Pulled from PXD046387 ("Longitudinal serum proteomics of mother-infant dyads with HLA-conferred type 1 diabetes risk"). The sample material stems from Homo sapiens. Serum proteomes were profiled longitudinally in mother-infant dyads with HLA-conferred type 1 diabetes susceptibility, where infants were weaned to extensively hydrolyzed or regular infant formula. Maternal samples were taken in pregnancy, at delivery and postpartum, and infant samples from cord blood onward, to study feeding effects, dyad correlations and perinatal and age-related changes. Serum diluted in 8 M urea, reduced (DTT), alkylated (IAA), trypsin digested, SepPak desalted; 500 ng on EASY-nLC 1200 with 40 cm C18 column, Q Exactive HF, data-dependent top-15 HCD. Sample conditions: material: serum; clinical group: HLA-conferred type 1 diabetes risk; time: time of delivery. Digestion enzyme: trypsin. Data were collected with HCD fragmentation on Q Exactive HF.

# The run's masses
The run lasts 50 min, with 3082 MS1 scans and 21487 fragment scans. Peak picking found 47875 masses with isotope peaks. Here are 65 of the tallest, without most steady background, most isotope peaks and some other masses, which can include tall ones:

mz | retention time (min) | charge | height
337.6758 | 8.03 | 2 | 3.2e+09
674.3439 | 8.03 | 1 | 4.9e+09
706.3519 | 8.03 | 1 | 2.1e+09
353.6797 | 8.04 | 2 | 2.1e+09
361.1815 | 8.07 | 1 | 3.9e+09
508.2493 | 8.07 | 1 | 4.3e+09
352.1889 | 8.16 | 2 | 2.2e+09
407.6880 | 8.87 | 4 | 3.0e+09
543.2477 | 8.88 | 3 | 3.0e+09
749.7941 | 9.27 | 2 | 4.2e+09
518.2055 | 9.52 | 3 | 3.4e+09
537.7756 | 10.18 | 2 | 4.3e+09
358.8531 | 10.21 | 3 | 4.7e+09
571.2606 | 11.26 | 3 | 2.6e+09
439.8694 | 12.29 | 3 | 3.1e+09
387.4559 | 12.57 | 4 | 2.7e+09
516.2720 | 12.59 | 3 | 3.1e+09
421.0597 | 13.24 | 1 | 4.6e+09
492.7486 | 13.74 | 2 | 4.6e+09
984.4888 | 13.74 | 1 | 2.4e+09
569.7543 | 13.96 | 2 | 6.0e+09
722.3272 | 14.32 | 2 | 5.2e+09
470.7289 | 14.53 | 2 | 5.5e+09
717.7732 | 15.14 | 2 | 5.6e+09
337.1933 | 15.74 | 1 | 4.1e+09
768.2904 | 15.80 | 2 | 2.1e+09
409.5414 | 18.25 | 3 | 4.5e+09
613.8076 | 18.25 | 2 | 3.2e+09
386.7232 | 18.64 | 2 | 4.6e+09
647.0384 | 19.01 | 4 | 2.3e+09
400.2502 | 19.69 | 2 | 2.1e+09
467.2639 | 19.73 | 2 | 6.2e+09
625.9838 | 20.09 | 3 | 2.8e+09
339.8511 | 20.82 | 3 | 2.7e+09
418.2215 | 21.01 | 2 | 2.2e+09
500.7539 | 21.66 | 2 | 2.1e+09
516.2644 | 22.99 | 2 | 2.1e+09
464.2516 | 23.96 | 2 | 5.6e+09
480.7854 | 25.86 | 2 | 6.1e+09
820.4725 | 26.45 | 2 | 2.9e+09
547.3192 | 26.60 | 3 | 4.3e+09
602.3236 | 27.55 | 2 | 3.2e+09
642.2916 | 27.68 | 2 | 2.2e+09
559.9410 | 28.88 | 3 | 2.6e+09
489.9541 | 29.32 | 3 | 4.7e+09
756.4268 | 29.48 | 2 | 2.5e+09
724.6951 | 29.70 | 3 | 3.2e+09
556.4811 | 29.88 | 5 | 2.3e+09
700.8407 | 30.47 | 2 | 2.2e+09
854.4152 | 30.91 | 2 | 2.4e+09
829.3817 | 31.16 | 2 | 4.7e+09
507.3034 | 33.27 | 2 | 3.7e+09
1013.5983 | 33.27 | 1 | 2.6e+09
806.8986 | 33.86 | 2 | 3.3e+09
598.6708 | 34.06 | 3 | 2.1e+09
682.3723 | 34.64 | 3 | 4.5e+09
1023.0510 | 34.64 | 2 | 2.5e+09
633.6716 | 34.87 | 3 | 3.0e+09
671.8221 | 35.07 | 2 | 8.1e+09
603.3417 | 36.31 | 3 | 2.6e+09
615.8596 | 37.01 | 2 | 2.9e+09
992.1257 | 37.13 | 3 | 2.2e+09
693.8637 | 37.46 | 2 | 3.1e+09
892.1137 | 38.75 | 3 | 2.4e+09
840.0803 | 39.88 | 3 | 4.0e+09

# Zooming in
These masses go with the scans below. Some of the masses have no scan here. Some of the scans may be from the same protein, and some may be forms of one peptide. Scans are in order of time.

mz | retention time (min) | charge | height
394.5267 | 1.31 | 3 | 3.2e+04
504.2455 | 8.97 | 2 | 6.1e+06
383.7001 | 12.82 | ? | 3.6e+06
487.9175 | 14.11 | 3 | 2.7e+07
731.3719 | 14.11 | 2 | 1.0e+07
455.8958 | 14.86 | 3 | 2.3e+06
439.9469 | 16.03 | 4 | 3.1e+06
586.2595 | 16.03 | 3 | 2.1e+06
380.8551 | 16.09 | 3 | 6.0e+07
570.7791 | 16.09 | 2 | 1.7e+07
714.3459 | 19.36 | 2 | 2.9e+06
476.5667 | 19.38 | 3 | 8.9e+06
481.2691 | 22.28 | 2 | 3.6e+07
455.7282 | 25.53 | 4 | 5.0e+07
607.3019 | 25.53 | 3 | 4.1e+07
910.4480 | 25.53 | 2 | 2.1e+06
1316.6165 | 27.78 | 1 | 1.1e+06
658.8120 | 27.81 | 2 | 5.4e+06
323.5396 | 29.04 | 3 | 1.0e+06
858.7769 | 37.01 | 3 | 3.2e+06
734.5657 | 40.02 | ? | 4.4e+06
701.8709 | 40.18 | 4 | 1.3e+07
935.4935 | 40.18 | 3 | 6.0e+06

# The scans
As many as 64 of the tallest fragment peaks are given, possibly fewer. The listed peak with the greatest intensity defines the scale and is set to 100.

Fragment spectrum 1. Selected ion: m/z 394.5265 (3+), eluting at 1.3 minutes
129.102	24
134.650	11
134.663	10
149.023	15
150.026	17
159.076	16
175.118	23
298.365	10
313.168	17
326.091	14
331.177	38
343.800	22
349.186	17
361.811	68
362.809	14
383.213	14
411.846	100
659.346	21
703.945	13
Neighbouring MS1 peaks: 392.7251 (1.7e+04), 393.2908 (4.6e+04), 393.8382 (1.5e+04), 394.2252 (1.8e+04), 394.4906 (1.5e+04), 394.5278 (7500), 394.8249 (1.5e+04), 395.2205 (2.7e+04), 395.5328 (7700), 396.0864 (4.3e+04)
First choice: no peptide assigned

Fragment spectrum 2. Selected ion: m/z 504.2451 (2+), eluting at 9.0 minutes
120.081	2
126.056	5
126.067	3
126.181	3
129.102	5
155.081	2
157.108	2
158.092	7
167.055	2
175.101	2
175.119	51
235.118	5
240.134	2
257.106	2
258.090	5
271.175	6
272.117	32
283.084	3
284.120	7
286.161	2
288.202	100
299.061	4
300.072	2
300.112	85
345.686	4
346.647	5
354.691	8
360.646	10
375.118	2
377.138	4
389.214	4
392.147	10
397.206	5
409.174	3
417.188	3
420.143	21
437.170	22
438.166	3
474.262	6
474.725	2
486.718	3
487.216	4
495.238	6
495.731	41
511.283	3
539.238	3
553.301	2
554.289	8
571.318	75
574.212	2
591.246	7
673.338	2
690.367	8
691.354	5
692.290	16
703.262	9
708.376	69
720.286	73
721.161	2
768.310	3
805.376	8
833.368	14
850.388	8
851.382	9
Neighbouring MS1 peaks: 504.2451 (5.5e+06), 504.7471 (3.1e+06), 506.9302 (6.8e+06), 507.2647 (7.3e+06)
First choice: C(pyrocam)RHPGELR (75%)
Protein: C4b-binding protein alpha chain (C4BPA, P04003), if the peptide is right
Fragment annotation:
- internal PG, 155.081
- y_1-H2O, 157.108
- y_1-NH3, 158.092
- y_1, 175.119
- internal HP, 235.118
- y_2-NH3, 271.175
- a_2, 272.117
- b_2-NH3, 283.084
- y_5(2+), 286.161
- y_2, 288.202
- b_2, 300.112
- y_6-H2O(2+), 345.686
- y_6(2+), 354.691
- b_6(2+), 360.646
- internal PGEL, 397.206
- a_3, 409.174
- b_7(2+), 417.188
- b_3-NH3, 420.143
- b_3, 437.170
- y_4, 474.262
- prec-H2O(2+), 495.238
- prec-NH3(2+), 495.731
- y_5-NH3, 554.289
- y_5, 571.318
- b_5-NH3, 574.212
- b_5, 591.246
- y_6-H2O, 690.367
- y_6-NH3, 691.354
- a_6, 692.290
- b_6-NH3, 703.262
- y_6, 708.376
- b_6, 720.286
- a_7, 805.376
- b_7, 833.368

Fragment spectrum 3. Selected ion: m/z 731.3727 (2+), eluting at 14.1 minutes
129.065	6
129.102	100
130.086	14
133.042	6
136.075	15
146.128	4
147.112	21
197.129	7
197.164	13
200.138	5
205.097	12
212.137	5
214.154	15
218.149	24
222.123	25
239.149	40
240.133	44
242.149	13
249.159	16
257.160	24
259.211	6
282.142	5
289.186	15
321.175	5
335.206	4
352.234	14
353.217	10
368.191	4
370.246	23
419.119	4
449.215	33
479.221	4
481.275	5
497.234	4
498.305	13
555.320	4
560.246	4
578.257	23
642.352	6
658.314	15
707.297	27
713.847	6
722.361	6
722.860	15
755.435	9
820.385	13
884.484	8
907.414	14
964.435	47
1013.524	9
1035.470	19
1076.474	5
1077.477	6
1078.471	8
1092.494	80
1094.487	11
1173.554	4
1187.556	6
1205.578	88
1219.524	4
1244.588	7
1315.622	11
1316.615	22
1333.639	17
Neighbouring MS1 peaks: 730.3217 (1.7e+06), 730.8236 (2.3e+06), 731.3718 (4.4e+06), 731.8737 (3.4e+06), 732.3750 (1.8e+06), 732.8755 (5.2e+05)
First choice: KQLGAGSIEEC(cam)AAK (99%)
Protein: Plasminogen (PLG, P00747)
Fragment annotation:
- internal GA, 129.065
- y_1-H2O, 129.102
- y_1-NH3, 130.086
- C(cam) immonium, 133.042
- y_1, 147.112
- y_2-H2O, 200.138
- internal QL-CO, 214.154
- y_2, 218.149
- b_2-H2O, 239.149
- b_2-NH3, 240.133
- internal QL, 242.149
- b_2, 257.160
- y_3, 289.186
- b_3-H2O, 352.234
- b_3-NH3, 353.217
- b_3, 370.246
- internal EEC(cam), 419.119
- y_4, 449.215
- b_5-NH3, 481.275
- b_5, 498.305
- b_6, 555.320
- y_5-H2O, 560.246
- y_5, 578.257
- b_7, 642.352
- b_13(2+), 658.314
- y_6, 707.297
- prec-H2O(2+), 722.361
- prec-NH3(2+), 722.860
- b_8, 755.435
- y_7, 820.385
- b_9, 884.484
- y_8, 907.414
- y_9, 964.435
- b_10, 1013.524
- y_10, 1035.470
- y_11, 1092.494
- b_11, 1173.554
- y_12-H2O, 1187.556
- y_12, 1205.578
- b_12, 1244.588
- b_13, 1315.622
- y_13-NH3, 1316.615
- y_13, 1333.639

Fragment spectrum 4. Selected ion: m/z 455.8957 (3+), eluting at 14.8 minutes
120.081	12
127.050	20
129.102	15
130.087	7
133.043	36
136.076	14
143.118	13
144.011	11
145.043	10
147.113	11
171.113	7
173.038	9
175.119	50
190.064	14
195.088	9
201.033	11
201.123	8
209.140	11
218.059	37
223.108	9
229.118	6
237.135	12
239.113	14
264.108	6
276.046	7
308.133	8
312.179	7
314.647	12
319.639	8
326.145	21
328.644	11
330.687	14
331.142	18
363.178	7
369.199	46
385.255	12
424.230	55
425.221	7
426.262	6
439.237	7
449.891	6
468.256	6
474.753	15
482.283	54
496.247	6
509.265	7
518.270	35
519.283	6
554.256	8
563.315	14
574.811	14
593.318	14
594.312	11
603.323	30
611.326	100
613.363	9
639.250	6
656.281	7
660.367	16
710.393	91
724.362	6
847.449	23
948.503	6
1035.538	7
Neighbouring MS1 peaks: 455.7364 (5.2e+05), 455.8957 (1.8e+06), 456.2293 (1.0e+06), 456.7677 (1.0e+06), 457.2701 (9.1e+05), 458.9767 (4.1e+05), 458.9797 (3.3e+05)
First choice: C(cam)GLSTHVEIGHR (99%)
Protein: Phosphatidylinositol-glycan-specific phospholipase D (GPLD1, P80108)
Fragment annotation:
- a_1, 133.043
- internal GL-CO, 143.118
- internal GL, 171.113
- y_1, 175.119
- a_2, 190.064
- internal GH, 195.088
- internal LS, 201.123
- internal HV-CO, 209.140
- b_2, 218.059
- internal VE, 229.118
- internal HV, 237.135
- internal TH, 239.113
- internal STH-H2O, 308.133
- y_2, 312.179
- b_6-H2O(2+), 319.639
- internal STH, 326.145
- b_6(2+), 328.644
- b_3, 331.142
- y_3, 369.199
- y_7(2+), 424.230
- prec-H2O(3+), 449.891
- y_8(2+), 474.753
- y_4, 482.283
- y_9-H2O(2+), 509.265
- y_9(2+), 518.270
- y_10(2+), 574.811
- y_5-H2O, 593.318
- y_11-H2O(2+), 594.312
- y_11(2+), 603.323
- y_5, 611.326
- b_6, 656.281
- y_6, 710.393
- y_7, 847.449
- y_8, 948.503
- y_9, 1035.538

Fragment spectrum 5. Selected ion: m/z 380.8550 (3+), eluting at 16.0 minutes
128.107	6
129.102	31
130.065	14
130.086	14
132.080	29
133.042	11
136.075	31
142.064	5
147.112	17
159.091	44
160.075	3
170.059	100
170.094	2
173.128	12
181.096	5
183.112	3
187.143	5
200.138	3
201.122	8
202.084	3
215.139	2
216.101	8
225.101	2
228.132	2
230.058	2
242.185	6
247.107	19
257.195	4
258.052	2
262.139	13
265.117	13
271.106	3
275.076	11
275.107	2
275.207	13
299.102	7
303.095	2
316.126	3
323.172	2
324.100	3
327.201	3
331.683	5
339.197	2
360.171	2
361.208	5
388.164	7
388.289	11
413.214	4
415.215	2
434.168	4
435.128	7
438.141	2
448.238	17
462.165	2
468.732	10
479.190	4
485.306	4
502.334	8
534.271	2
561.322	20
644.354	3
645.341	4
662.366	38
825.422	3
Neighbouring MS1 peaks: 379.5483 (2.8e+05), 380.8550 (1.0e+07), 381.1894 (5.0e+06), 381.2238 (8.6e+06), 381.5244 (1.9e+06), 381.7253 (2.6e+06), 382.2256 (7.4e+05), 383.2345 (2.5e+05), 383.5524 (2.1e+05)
First choice: WEYC(cam)NLKK (99%)
Protein: Plasminogen (PLG, P00747)
Fragment annotation:
- y_1-H2O, 129.102
- y_1-NH3, 130.086
- C(cam) immonium, 133.042
- Y immonium, 136.075
- y_1, 147.112
- W immonium, 159.091
- y_2-H2O, 257.195
- y_2, 275.207
- b_2, 316.126
- y_5-NH3(2+), 323.172
- y_5(2+), 331.683
- internal C(cam)NL, 388.164
- y_3, 388.289
- y_6(2+), 413.214
- internal YC(cam)N, 438.141
- y_7-H2O(2+), 468.732
- b_3, 479.190
- y_4-NH3, 485.306
- y_4, 502.334
- y_5-NH3, 645.341
- y_5, 662.366
- y_6, 825.422

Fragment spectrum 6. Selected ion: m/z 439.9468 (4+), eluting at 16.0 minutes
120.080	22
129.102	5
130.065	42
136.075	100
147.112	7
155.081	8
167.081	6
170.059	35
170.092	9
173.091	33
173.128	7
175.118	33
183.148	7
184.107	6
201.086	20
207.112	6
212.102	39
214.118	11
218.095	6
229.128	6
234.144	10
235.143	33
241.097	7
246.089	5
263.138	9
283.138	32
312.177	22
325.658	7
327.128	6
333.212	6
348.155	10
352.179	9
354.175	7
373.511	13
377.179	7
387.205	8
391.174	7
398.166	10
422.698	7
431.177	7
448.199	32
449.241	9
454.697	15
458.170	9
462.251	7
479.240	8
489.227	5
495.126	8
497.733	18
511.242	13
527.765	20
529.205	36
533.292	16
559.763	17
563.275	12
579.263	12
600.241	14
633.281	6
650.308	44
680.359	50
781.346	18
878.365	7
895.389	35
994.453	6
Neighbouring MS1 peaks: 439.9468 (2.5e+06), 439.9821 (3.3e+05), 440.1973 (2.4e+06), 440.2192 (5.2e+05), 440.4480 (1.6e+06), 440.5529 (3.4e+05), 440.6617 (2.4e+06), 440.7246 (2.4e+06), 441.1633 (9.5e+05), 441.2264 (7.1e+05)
First choice: MDPNAAYVNMSNHHR (99%)
Protein: Corticosteroid-binding globulin (SERPINA6, P08185)
Fragment annotation:
- Y immonium, 136.075
- y_1, 175.118
- internal PN-CO, 184.107
- internal PN, 212.102
- internal VN, 214.118
- internal NM-CO, 218.095
- internal YV-CO, 235.143
- internal NM, 246.089
- internal YV, 263.138
- internal PNA, 283.138
- y_2, 312.177
- y_5(2+), 325.658
- internal DPN, 327.128
- internal PNAA, 354.175
- internal YVN, 377.179
- y_6(2+), 391.174
- internal DPNA, 398.166
- y_7(2+), 448.199
- y_3, 449.241
- b_4, 458.170
- y_8(2+), 497.733
- b_5, 529.205
- y_4, 563.275
- y_9(2+), 579.263
- b_6, 600.241
- y_5-NH3, 633.281
- y_5, 650.308
- y_6, 781.346
- y_7-NH3, 878.365
- y_7, 895.389
- y_8, 994.453

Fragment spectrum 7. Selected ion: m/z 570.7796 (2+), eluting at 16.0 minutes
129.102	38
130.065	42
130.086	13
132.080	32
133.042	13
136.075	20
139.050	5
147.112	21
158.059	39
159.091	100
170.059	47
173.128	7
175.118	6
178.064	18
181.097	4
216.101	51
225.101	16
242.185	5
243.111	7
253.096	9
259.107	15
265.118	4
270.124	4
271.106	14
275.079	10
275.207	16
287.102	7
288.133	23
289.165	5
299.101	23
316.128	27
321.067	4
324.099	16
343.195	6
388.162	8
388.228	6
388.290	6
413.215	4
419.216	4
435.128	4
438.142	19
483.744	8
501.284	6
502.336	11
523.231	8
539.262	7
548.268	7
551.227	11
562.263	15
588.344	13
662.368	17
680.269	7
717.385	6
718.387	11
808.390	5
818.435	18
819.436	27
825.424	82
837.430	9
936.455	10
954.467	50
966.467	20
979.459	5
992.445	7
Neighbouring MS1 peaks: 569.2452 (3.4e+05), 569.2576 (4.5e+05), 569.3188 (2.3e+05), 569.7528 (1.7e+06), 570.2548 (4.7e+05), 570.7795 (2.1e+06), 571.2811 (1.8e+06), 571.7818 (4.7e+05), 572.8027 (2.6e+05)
The same neutral mass as scan 5, at another charge and at about the same time. Recurring here: scan 5's b_2, y_1, y_2, y_3, y_4, y_5, y_6 and y_6(2+).
First choice: WEYC(cam)NLKK (99%)
Protein: Plasminogen (PLG, P00747)
Fragment annotation:
- y_1-H2O, 129.102
- y_1-NH3, 130.086
- C(cam) immonium, 133.042
- Y immonium, 136.075
- y_1, 147.112
- W immonium, 159.091
- y_2, 275.207
- a_2, 288.133
- b_2, 316.128
- internal C(cam)NL, 388.162
- y_3, 388.290
- y_6(2+), 413.215
- internal YC(cam)N, 438.142
- y_4, 502.336
- internal YC(cam)NL, 551.227
- prec-NH3(2+), 562.263
- y_5, 662.368
- y_6, 825.424
- y_7-H2O, 936.455
- y_7, 954.467
Likely also present: C(cam)C(cam)TESLVNR/2 at m/z 569.75, with y_1 175.118, b_2 321.067, y_3 388.228, y_5 588.344, y_6 717.385, y_7 818.435

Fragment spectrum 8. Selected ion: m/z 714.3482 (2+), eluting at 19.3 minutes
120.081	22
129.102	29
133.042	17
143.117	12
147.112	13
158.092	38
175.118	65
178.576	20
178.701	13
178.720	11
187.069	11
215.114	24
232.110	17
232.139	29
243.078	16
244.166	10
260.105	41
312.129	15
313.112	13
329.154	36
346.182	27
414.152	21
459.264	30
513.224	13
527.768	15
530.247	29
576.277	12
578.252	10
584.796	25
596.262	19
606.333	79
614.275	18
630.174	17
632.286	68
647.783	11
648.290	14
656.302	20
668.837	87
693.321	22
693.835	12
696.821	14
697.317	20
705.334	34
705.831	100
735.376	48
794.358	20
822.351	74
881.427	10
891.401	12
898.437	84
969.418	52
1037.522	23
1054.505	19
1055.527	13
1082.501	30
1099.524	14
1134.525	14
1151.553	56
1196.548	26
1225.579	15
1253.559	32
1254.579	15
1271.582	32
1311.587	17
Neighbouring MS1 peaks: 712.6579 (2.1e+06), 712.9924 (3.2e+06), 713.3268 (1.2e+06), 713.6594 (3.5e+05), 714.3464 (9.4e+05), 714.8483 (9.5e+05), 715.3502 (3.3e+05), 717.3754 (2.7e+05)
First choice: VC(cam)NRYEFLNGR (99%)
Protein: Plasminogen (PLG, P00747)
Fragment annotation:
- F immonium, 120.081
- C(cam) immonium, 133.042
- y_1-NH3, 158.092
- y_1, 175.118
- y_2-NH3, 215.114
- a_2, 232.110
- y_2, 232.139
- b_2, 260.105
- y_3-NH3, 329.154
- y_3, 346.182
- y_4, 459.264
- b_4-NH3, 513.224
- y_8(2+), 527.768
- b_4, 530.247
- y_9-NH3(2+), 576.277
- y_9(2+), 584.796
- y_5, 606.333
- y_10-NH3(2+), 656.302
- prec-H2O(2+), 705.334
- prec-NH3(2+), 705.831
- y_6, 735.376
- a_6, 794.358
- b_6, 822.351
- y_7, 898.437
- b_7, 969.418
- y_8-NH3, 1037.522
- a_8, 1054.505
- b_8, 1082.501
- y_9-NH3, 1151.553
- b_9, 1196.548
- a_10, 1225.579
- b_10, 1253.559
- y_10-NH3, 1311.587

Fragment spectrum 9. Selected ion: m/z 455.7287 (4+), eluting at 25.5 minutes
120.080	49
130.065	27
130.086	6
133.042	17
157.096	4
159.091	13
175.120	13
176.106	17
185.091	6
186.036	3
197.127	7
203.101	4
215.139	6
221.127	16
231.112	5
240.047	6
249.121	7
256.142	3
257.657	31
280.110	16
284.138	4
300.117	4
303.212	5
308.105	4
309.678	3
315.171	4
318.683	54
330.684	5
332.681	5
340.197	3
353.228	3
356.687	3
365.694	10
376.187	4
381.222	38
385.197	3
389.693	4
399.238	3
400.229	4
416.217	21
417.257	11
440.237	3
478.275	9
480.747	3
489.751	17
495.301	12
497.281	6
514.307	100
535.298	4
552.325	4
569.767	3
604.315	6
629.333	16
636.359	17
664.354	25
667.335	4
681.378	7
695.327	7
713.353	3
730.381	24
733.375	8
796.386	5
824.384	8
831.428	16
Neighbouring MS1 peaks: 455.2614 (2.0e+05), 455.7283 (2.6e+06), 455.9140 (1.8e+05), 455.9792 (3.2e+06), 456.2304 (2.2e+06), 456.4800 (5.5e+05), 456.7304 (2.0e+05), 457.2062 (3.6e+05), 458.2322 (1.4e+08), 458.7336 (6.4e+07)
First choice: ELRPWC(cam)FTTDPNKR (99%)
Protein: Plasminogen (PLG, P00747)
Fragment annotation:
- F immonium, 120.080
- C(cam) immonium, 133.042
- W immonium, 159.091
- y_1, 175.120
- internal TT-H2O, 185.091
- internal TT, 203.101
- a_2, 215.139
- internal FT-CO, 221.127
- internal FT-H2O, 231.112
- internal FT, 249.121
- internal PW-CO, 256.142
- y_4(2+), 257.657
- internal C(cam)F-CO, 280.110
- internal PW, 284.138
- y_2, 303.212
- internal C(cam)F, 308.105
- y_5(2+), 315.171
- b_5-H2O(2+), 332.681
- internal PNK, 340.197
- y_6-H2O(2+), 356.687
- y_6(2+), 365.694
- b_3-H2O, 381.222
- y_3-NH3, 400.229
- y_7(2+), 416.217
- y_3, 417.257
- internal RPW, 440.237
- b_4-H2O, 478.275
- y_8-H2O(2+), 480.747
- y_8(2+), 489.751
- y_4-NH3, 497.281
- y_4, 514.307
- y_9(2+), 569.767
- y_5, 629.333
- b_5-H2O, 664.354
- y_6-NH3, 713.353
- y_6, 730.381
- b_6-H2O, 824.384
- y_7, 831.428

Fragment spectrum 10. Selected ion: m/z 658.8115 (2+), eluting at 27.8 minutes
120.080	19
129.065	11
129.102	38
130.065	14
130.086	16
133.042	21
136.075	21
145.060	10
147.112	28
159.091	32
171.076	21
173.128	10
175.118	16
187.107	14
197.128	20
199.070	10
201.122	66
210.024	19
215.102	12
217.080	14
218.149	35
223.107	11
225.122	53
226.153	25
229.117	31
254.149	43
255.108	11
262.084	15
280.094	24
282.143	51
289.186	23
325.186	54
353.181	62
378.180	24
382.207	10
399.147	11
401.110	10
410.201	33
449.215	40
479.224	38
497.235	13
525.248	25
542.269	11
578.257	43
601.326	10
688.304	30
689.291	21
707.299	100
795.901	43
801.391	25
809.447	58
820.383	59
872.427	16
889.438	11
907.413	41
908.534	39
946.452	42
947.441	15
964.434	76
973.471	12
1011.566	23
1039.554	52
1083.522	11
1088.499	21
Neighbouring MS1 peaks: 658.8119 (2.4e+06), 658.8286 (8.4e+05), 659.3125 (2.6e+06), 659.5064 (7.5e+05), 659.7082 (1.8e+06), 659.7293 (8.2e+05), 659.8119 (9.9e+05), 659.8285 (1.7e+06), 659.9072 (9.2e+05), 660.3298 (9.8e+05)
Compared with scan 3, this peptide measures about 145.12 Da lighter. Recurring here: scan 3's y_2, y_3, y_4, y_5, y_6, y_7, y_8 and y_9. Shifted by that mass: that scan's b_3 to 225.122 (b_2 here), b_5 to 353.181 (b_4 here), b_6 to 410.201 (b_5 here), b_7 to 497.235 (b_6 here).
First choice: (pyro)-QLGAGSIEEC(cam)AAK (99%)
Protein: Plasminogen (PLG, P00747)
Fragment annotation:
- internal GA, 129.065
- y_1-H2O, 129.102
- y_1-NH3, 130.086
- C(cam) immonium, 133.042
- internal GS, 145.060
- y_1, 147.112
- a_2, 197.128
- y_2-NH3, 201.122
- y_2, 218.149
- b_2, 225.122
- a_3, 254.149
- b_3, 282.143
- y_3, 289.186
- a_4, 325.186
- b_4, 353.181
- a_5, 382.207
- b_5, 410.201
- y_4, 449.215
- b_6-H2O, 479.224
- b_6, 497.235
- y_5, 578.257
- y_6-H2O, 689.291
- y_6, 707.299
- y_7, 820.383
- y_8, 907.413
- y_9, 964.434

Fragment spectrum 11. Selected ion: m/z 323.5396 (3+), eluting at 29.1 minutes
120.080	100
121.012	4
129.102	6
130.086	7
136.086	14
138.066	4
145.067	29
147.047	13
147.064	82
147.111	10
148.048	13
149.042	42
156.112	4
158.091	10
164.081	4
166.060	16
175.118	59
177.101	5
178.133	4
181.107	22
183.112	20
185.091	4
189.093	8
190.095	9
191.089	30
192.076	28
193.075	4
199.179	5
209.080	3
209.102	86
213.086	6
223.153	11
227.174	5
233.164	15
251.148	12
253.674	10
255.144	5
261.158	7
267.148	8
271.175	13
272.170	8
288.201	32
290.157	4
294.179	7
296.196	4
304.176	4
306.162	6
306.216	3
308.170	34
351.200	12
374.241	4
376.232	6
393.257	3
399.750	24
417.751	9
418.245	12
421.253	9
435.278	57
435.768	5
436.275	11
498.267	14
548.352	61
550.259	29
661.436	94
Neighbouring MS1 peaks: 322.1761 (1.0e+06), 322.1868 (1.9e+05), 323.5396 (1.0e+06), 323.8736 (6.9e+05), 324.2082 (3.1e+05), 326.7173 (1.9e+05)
First choice: VAHLLFLR (99%)
Protein: Alpha-1-acid glycoprotein 2 (ORM2, P19652)
Fragment annotation:
- F immonium, 120.080
- y_1-NH3, 158.091
- y_1, 175.118
- internal AH-CO, 181.107
- internal LL-CO, 199.179
- internal AH, 209.102
- internal HL-CO, 223.153
- internal LL, 227.174
- internal LF-CO, 233.164
- internal HL, 251.148
- internal LF, 261.158
- y_2-NH3, 271.175
- y_2, 288.201
- b_3-H2O, 290.157
- b_3, 308.170
- internal LLF, 374.241
- a_4, 393.257
- y_6(2+), 399.750
- y_3-NH3, 418.245
- b_4, 421.253
- y_4, 548.352
- y_5, 661.436

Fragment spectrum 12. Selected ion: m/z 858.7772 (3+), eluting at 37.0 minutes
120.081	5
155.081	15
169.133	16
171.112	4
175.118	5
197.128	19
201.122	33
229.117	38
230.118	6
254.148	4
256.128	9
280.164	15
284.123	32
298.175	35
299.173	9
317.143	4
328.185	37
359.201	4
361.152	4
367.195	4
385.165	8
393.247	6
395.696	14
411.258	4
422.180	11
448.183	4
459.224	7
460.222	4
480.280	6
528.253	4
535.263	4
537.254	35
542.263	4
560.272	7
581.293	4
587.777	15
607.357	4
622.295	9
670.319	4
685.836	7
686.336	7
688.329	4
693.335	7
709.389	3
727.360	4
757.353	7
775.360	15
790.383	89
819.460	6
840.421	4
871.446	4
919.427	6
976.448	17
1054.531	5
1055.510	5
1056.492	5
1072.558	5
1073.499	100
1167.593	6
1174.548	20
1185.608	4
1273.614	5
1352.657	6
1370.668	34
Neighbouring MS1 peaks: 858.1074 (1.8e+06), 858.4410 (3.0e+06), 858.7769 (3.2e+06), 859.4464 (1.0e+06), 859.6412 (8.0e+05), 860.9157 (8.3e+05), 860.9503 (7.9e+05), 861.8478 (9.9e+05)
First choice: none found

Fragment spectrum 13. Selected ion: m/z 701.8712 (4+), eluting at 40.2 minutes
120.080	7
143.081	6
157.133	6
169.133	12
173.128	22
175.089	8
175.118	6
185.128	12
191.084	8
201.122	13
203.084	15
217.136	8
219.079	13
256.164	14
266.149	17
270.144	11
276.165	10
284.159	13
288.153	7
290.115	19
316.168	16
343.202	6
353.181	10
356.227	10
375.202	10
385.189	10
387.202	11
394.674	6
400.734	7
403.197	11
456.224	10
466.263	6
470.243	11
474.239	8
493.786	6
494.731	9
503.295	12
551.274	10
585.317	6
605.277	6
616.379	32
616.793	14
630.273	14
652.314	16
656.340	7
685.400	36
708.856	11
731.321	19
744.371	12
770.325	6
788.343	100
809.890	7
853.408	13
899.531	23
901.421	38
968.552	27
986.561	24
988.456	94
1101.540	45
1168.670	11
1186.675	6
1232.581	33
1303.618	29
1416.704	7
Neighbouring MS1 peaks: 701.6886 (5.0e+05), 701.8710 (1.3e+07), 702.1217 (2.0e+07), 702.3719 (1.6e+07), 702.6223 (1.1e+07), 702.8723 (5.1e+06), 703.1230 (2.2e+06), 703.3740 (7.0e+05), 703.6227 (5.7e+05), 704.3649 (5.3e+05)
First choice: KNIFISPVSISMALAMLSLGTC(cam)GHTR (99%)
Protein: Corticosteroid-binding globulin (SERPINA6, P08185)
Fragment annotation:
- F immonium, 120.080
- internal AL-CO, 157.133
- internal IS-CO, 173.128
- internal MA-CO, 175.089
- y_1, 175.118
- internal AL, 185.128
- internal SM-CO, 191.084
- internal IS, 201.122
- internal MA, 203.084
- internal SM, 219.079
- internal ALA, 256.164
- internal SPV-H2O, 266.149
- internal SIS-H2O, 270.144
- y_2, 276.165
- internal SPV, 284.159
- internal SIS, 288.153
- internal SMA, 290.115
- internal MAL, 316.168
- b_6-H2O(2+), 343.202
- b_3, 356.227
- internal NIF, 375.202
- internal MALA, 387.202
- y_7(2+), 394.674
- b_7(2+), 400.734
- internal ISMA, 403.197
- y_4, 470.243
- b_9(2+), 493.786
- y_9(2+), 494.731
- b_4, 503.295
- y_10(2+), 551.274
- b_5, 616.379
- y_11(2+), 616.793
- y_5, 630.273
- y_12(2+), 652.314
- b_6-H2O, 685.400
- y_13(2+), 708.856
- y_6, 731.321
- y_14(2+), 744.371
- y_7-H2O, 770.325
- y_7, 788.343
- y_15(2+), 809.890
- y_16(2+), 853.408
- b_8, 899.531
- y_8, 901.421
- b_9-H2O, 968.552
- b_9, 986.561
- y_9, 988.456
- y_10, 1101.540
- b_11-H2O, 1168.670
- b_11, 1186.675
- y_11, 1232.581
- y_12, 1303.618
- y_13, 1416.704

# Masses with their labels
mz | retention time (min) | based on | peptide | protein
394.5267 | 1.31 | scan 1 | unassigned | -
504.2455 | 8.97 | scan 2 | C(pyrocam)RHPGELR (uncertain) | C4BPA, if the peptide is right
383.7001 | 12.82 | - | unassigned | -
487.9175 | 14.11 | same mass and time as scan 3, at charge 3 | KQLGAGSIEEC(cam)AAK | PLG
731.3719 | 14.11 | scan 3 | KQLGAGSIEEC(cam)AAK | PLG
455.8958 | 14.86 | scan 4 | C(cam)GLSTHVEIGHR | GPLD1
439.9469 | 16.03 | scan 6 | MDPNAAYVNMSNHHR | SERPINA6
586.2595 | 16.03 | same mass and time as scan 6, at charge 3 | MDPNAAYVNMSNHHR | SERPINA6
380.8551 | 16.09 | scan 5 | WEYC(cam)NLKK | PLG
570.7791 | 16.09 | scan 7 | WEYC(cam)NLKK | PLG
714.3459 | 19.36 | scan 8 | VC(cam)NRYEFLNGR | PLG
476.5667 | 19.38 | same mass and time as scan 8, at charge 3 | VC(cam)NRYEFLNGR | PLG
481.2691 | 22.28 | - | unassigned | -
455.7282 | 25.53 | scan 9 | ELRPWC(cam)FTTDPNKR | PLG
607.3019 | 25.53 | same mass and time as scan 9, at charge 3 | ELRPWC(cam)FTTDPNKR | PLG
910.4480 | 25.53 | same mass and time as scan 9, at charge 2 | ELRPWC(cam)FTTDPNKR | PLG
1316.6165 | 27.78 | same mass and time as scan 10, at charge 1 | (pyro)-QLGAGSIEEC(cam)AAK | PLG
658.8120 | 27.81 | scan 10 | (pyro)-QLGAGSIEEC(cam)AAK | PLG
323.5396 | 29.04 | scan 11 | VAHLLFLR | ORM2
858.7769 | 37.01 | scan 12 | unassigned | -
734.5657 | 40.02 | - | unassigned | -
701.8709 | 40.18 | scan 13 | KNIFISPVSISMALAMLSLGTC(cam)GHTR | SERPINA6
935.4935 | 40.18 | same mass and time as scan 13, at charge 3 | KNIFISPVSISMALAMLSLGTC(cam)GHTR | SERPINA6

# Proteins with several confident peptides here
- Scans 3, 5, 7, 8, 9 and 10: 5 peptides of Plasminogen (PLG, P00747). These scans cover residues 39-52, 240-253, 446-453 and 728-738 of its 810 residues.
- Scans 6 and 13: 2 peptides of Corticosteroid-binding globulin (SERPINA6, P08185). These scans cover residues 23-37 and 61-86 of its 405 residues.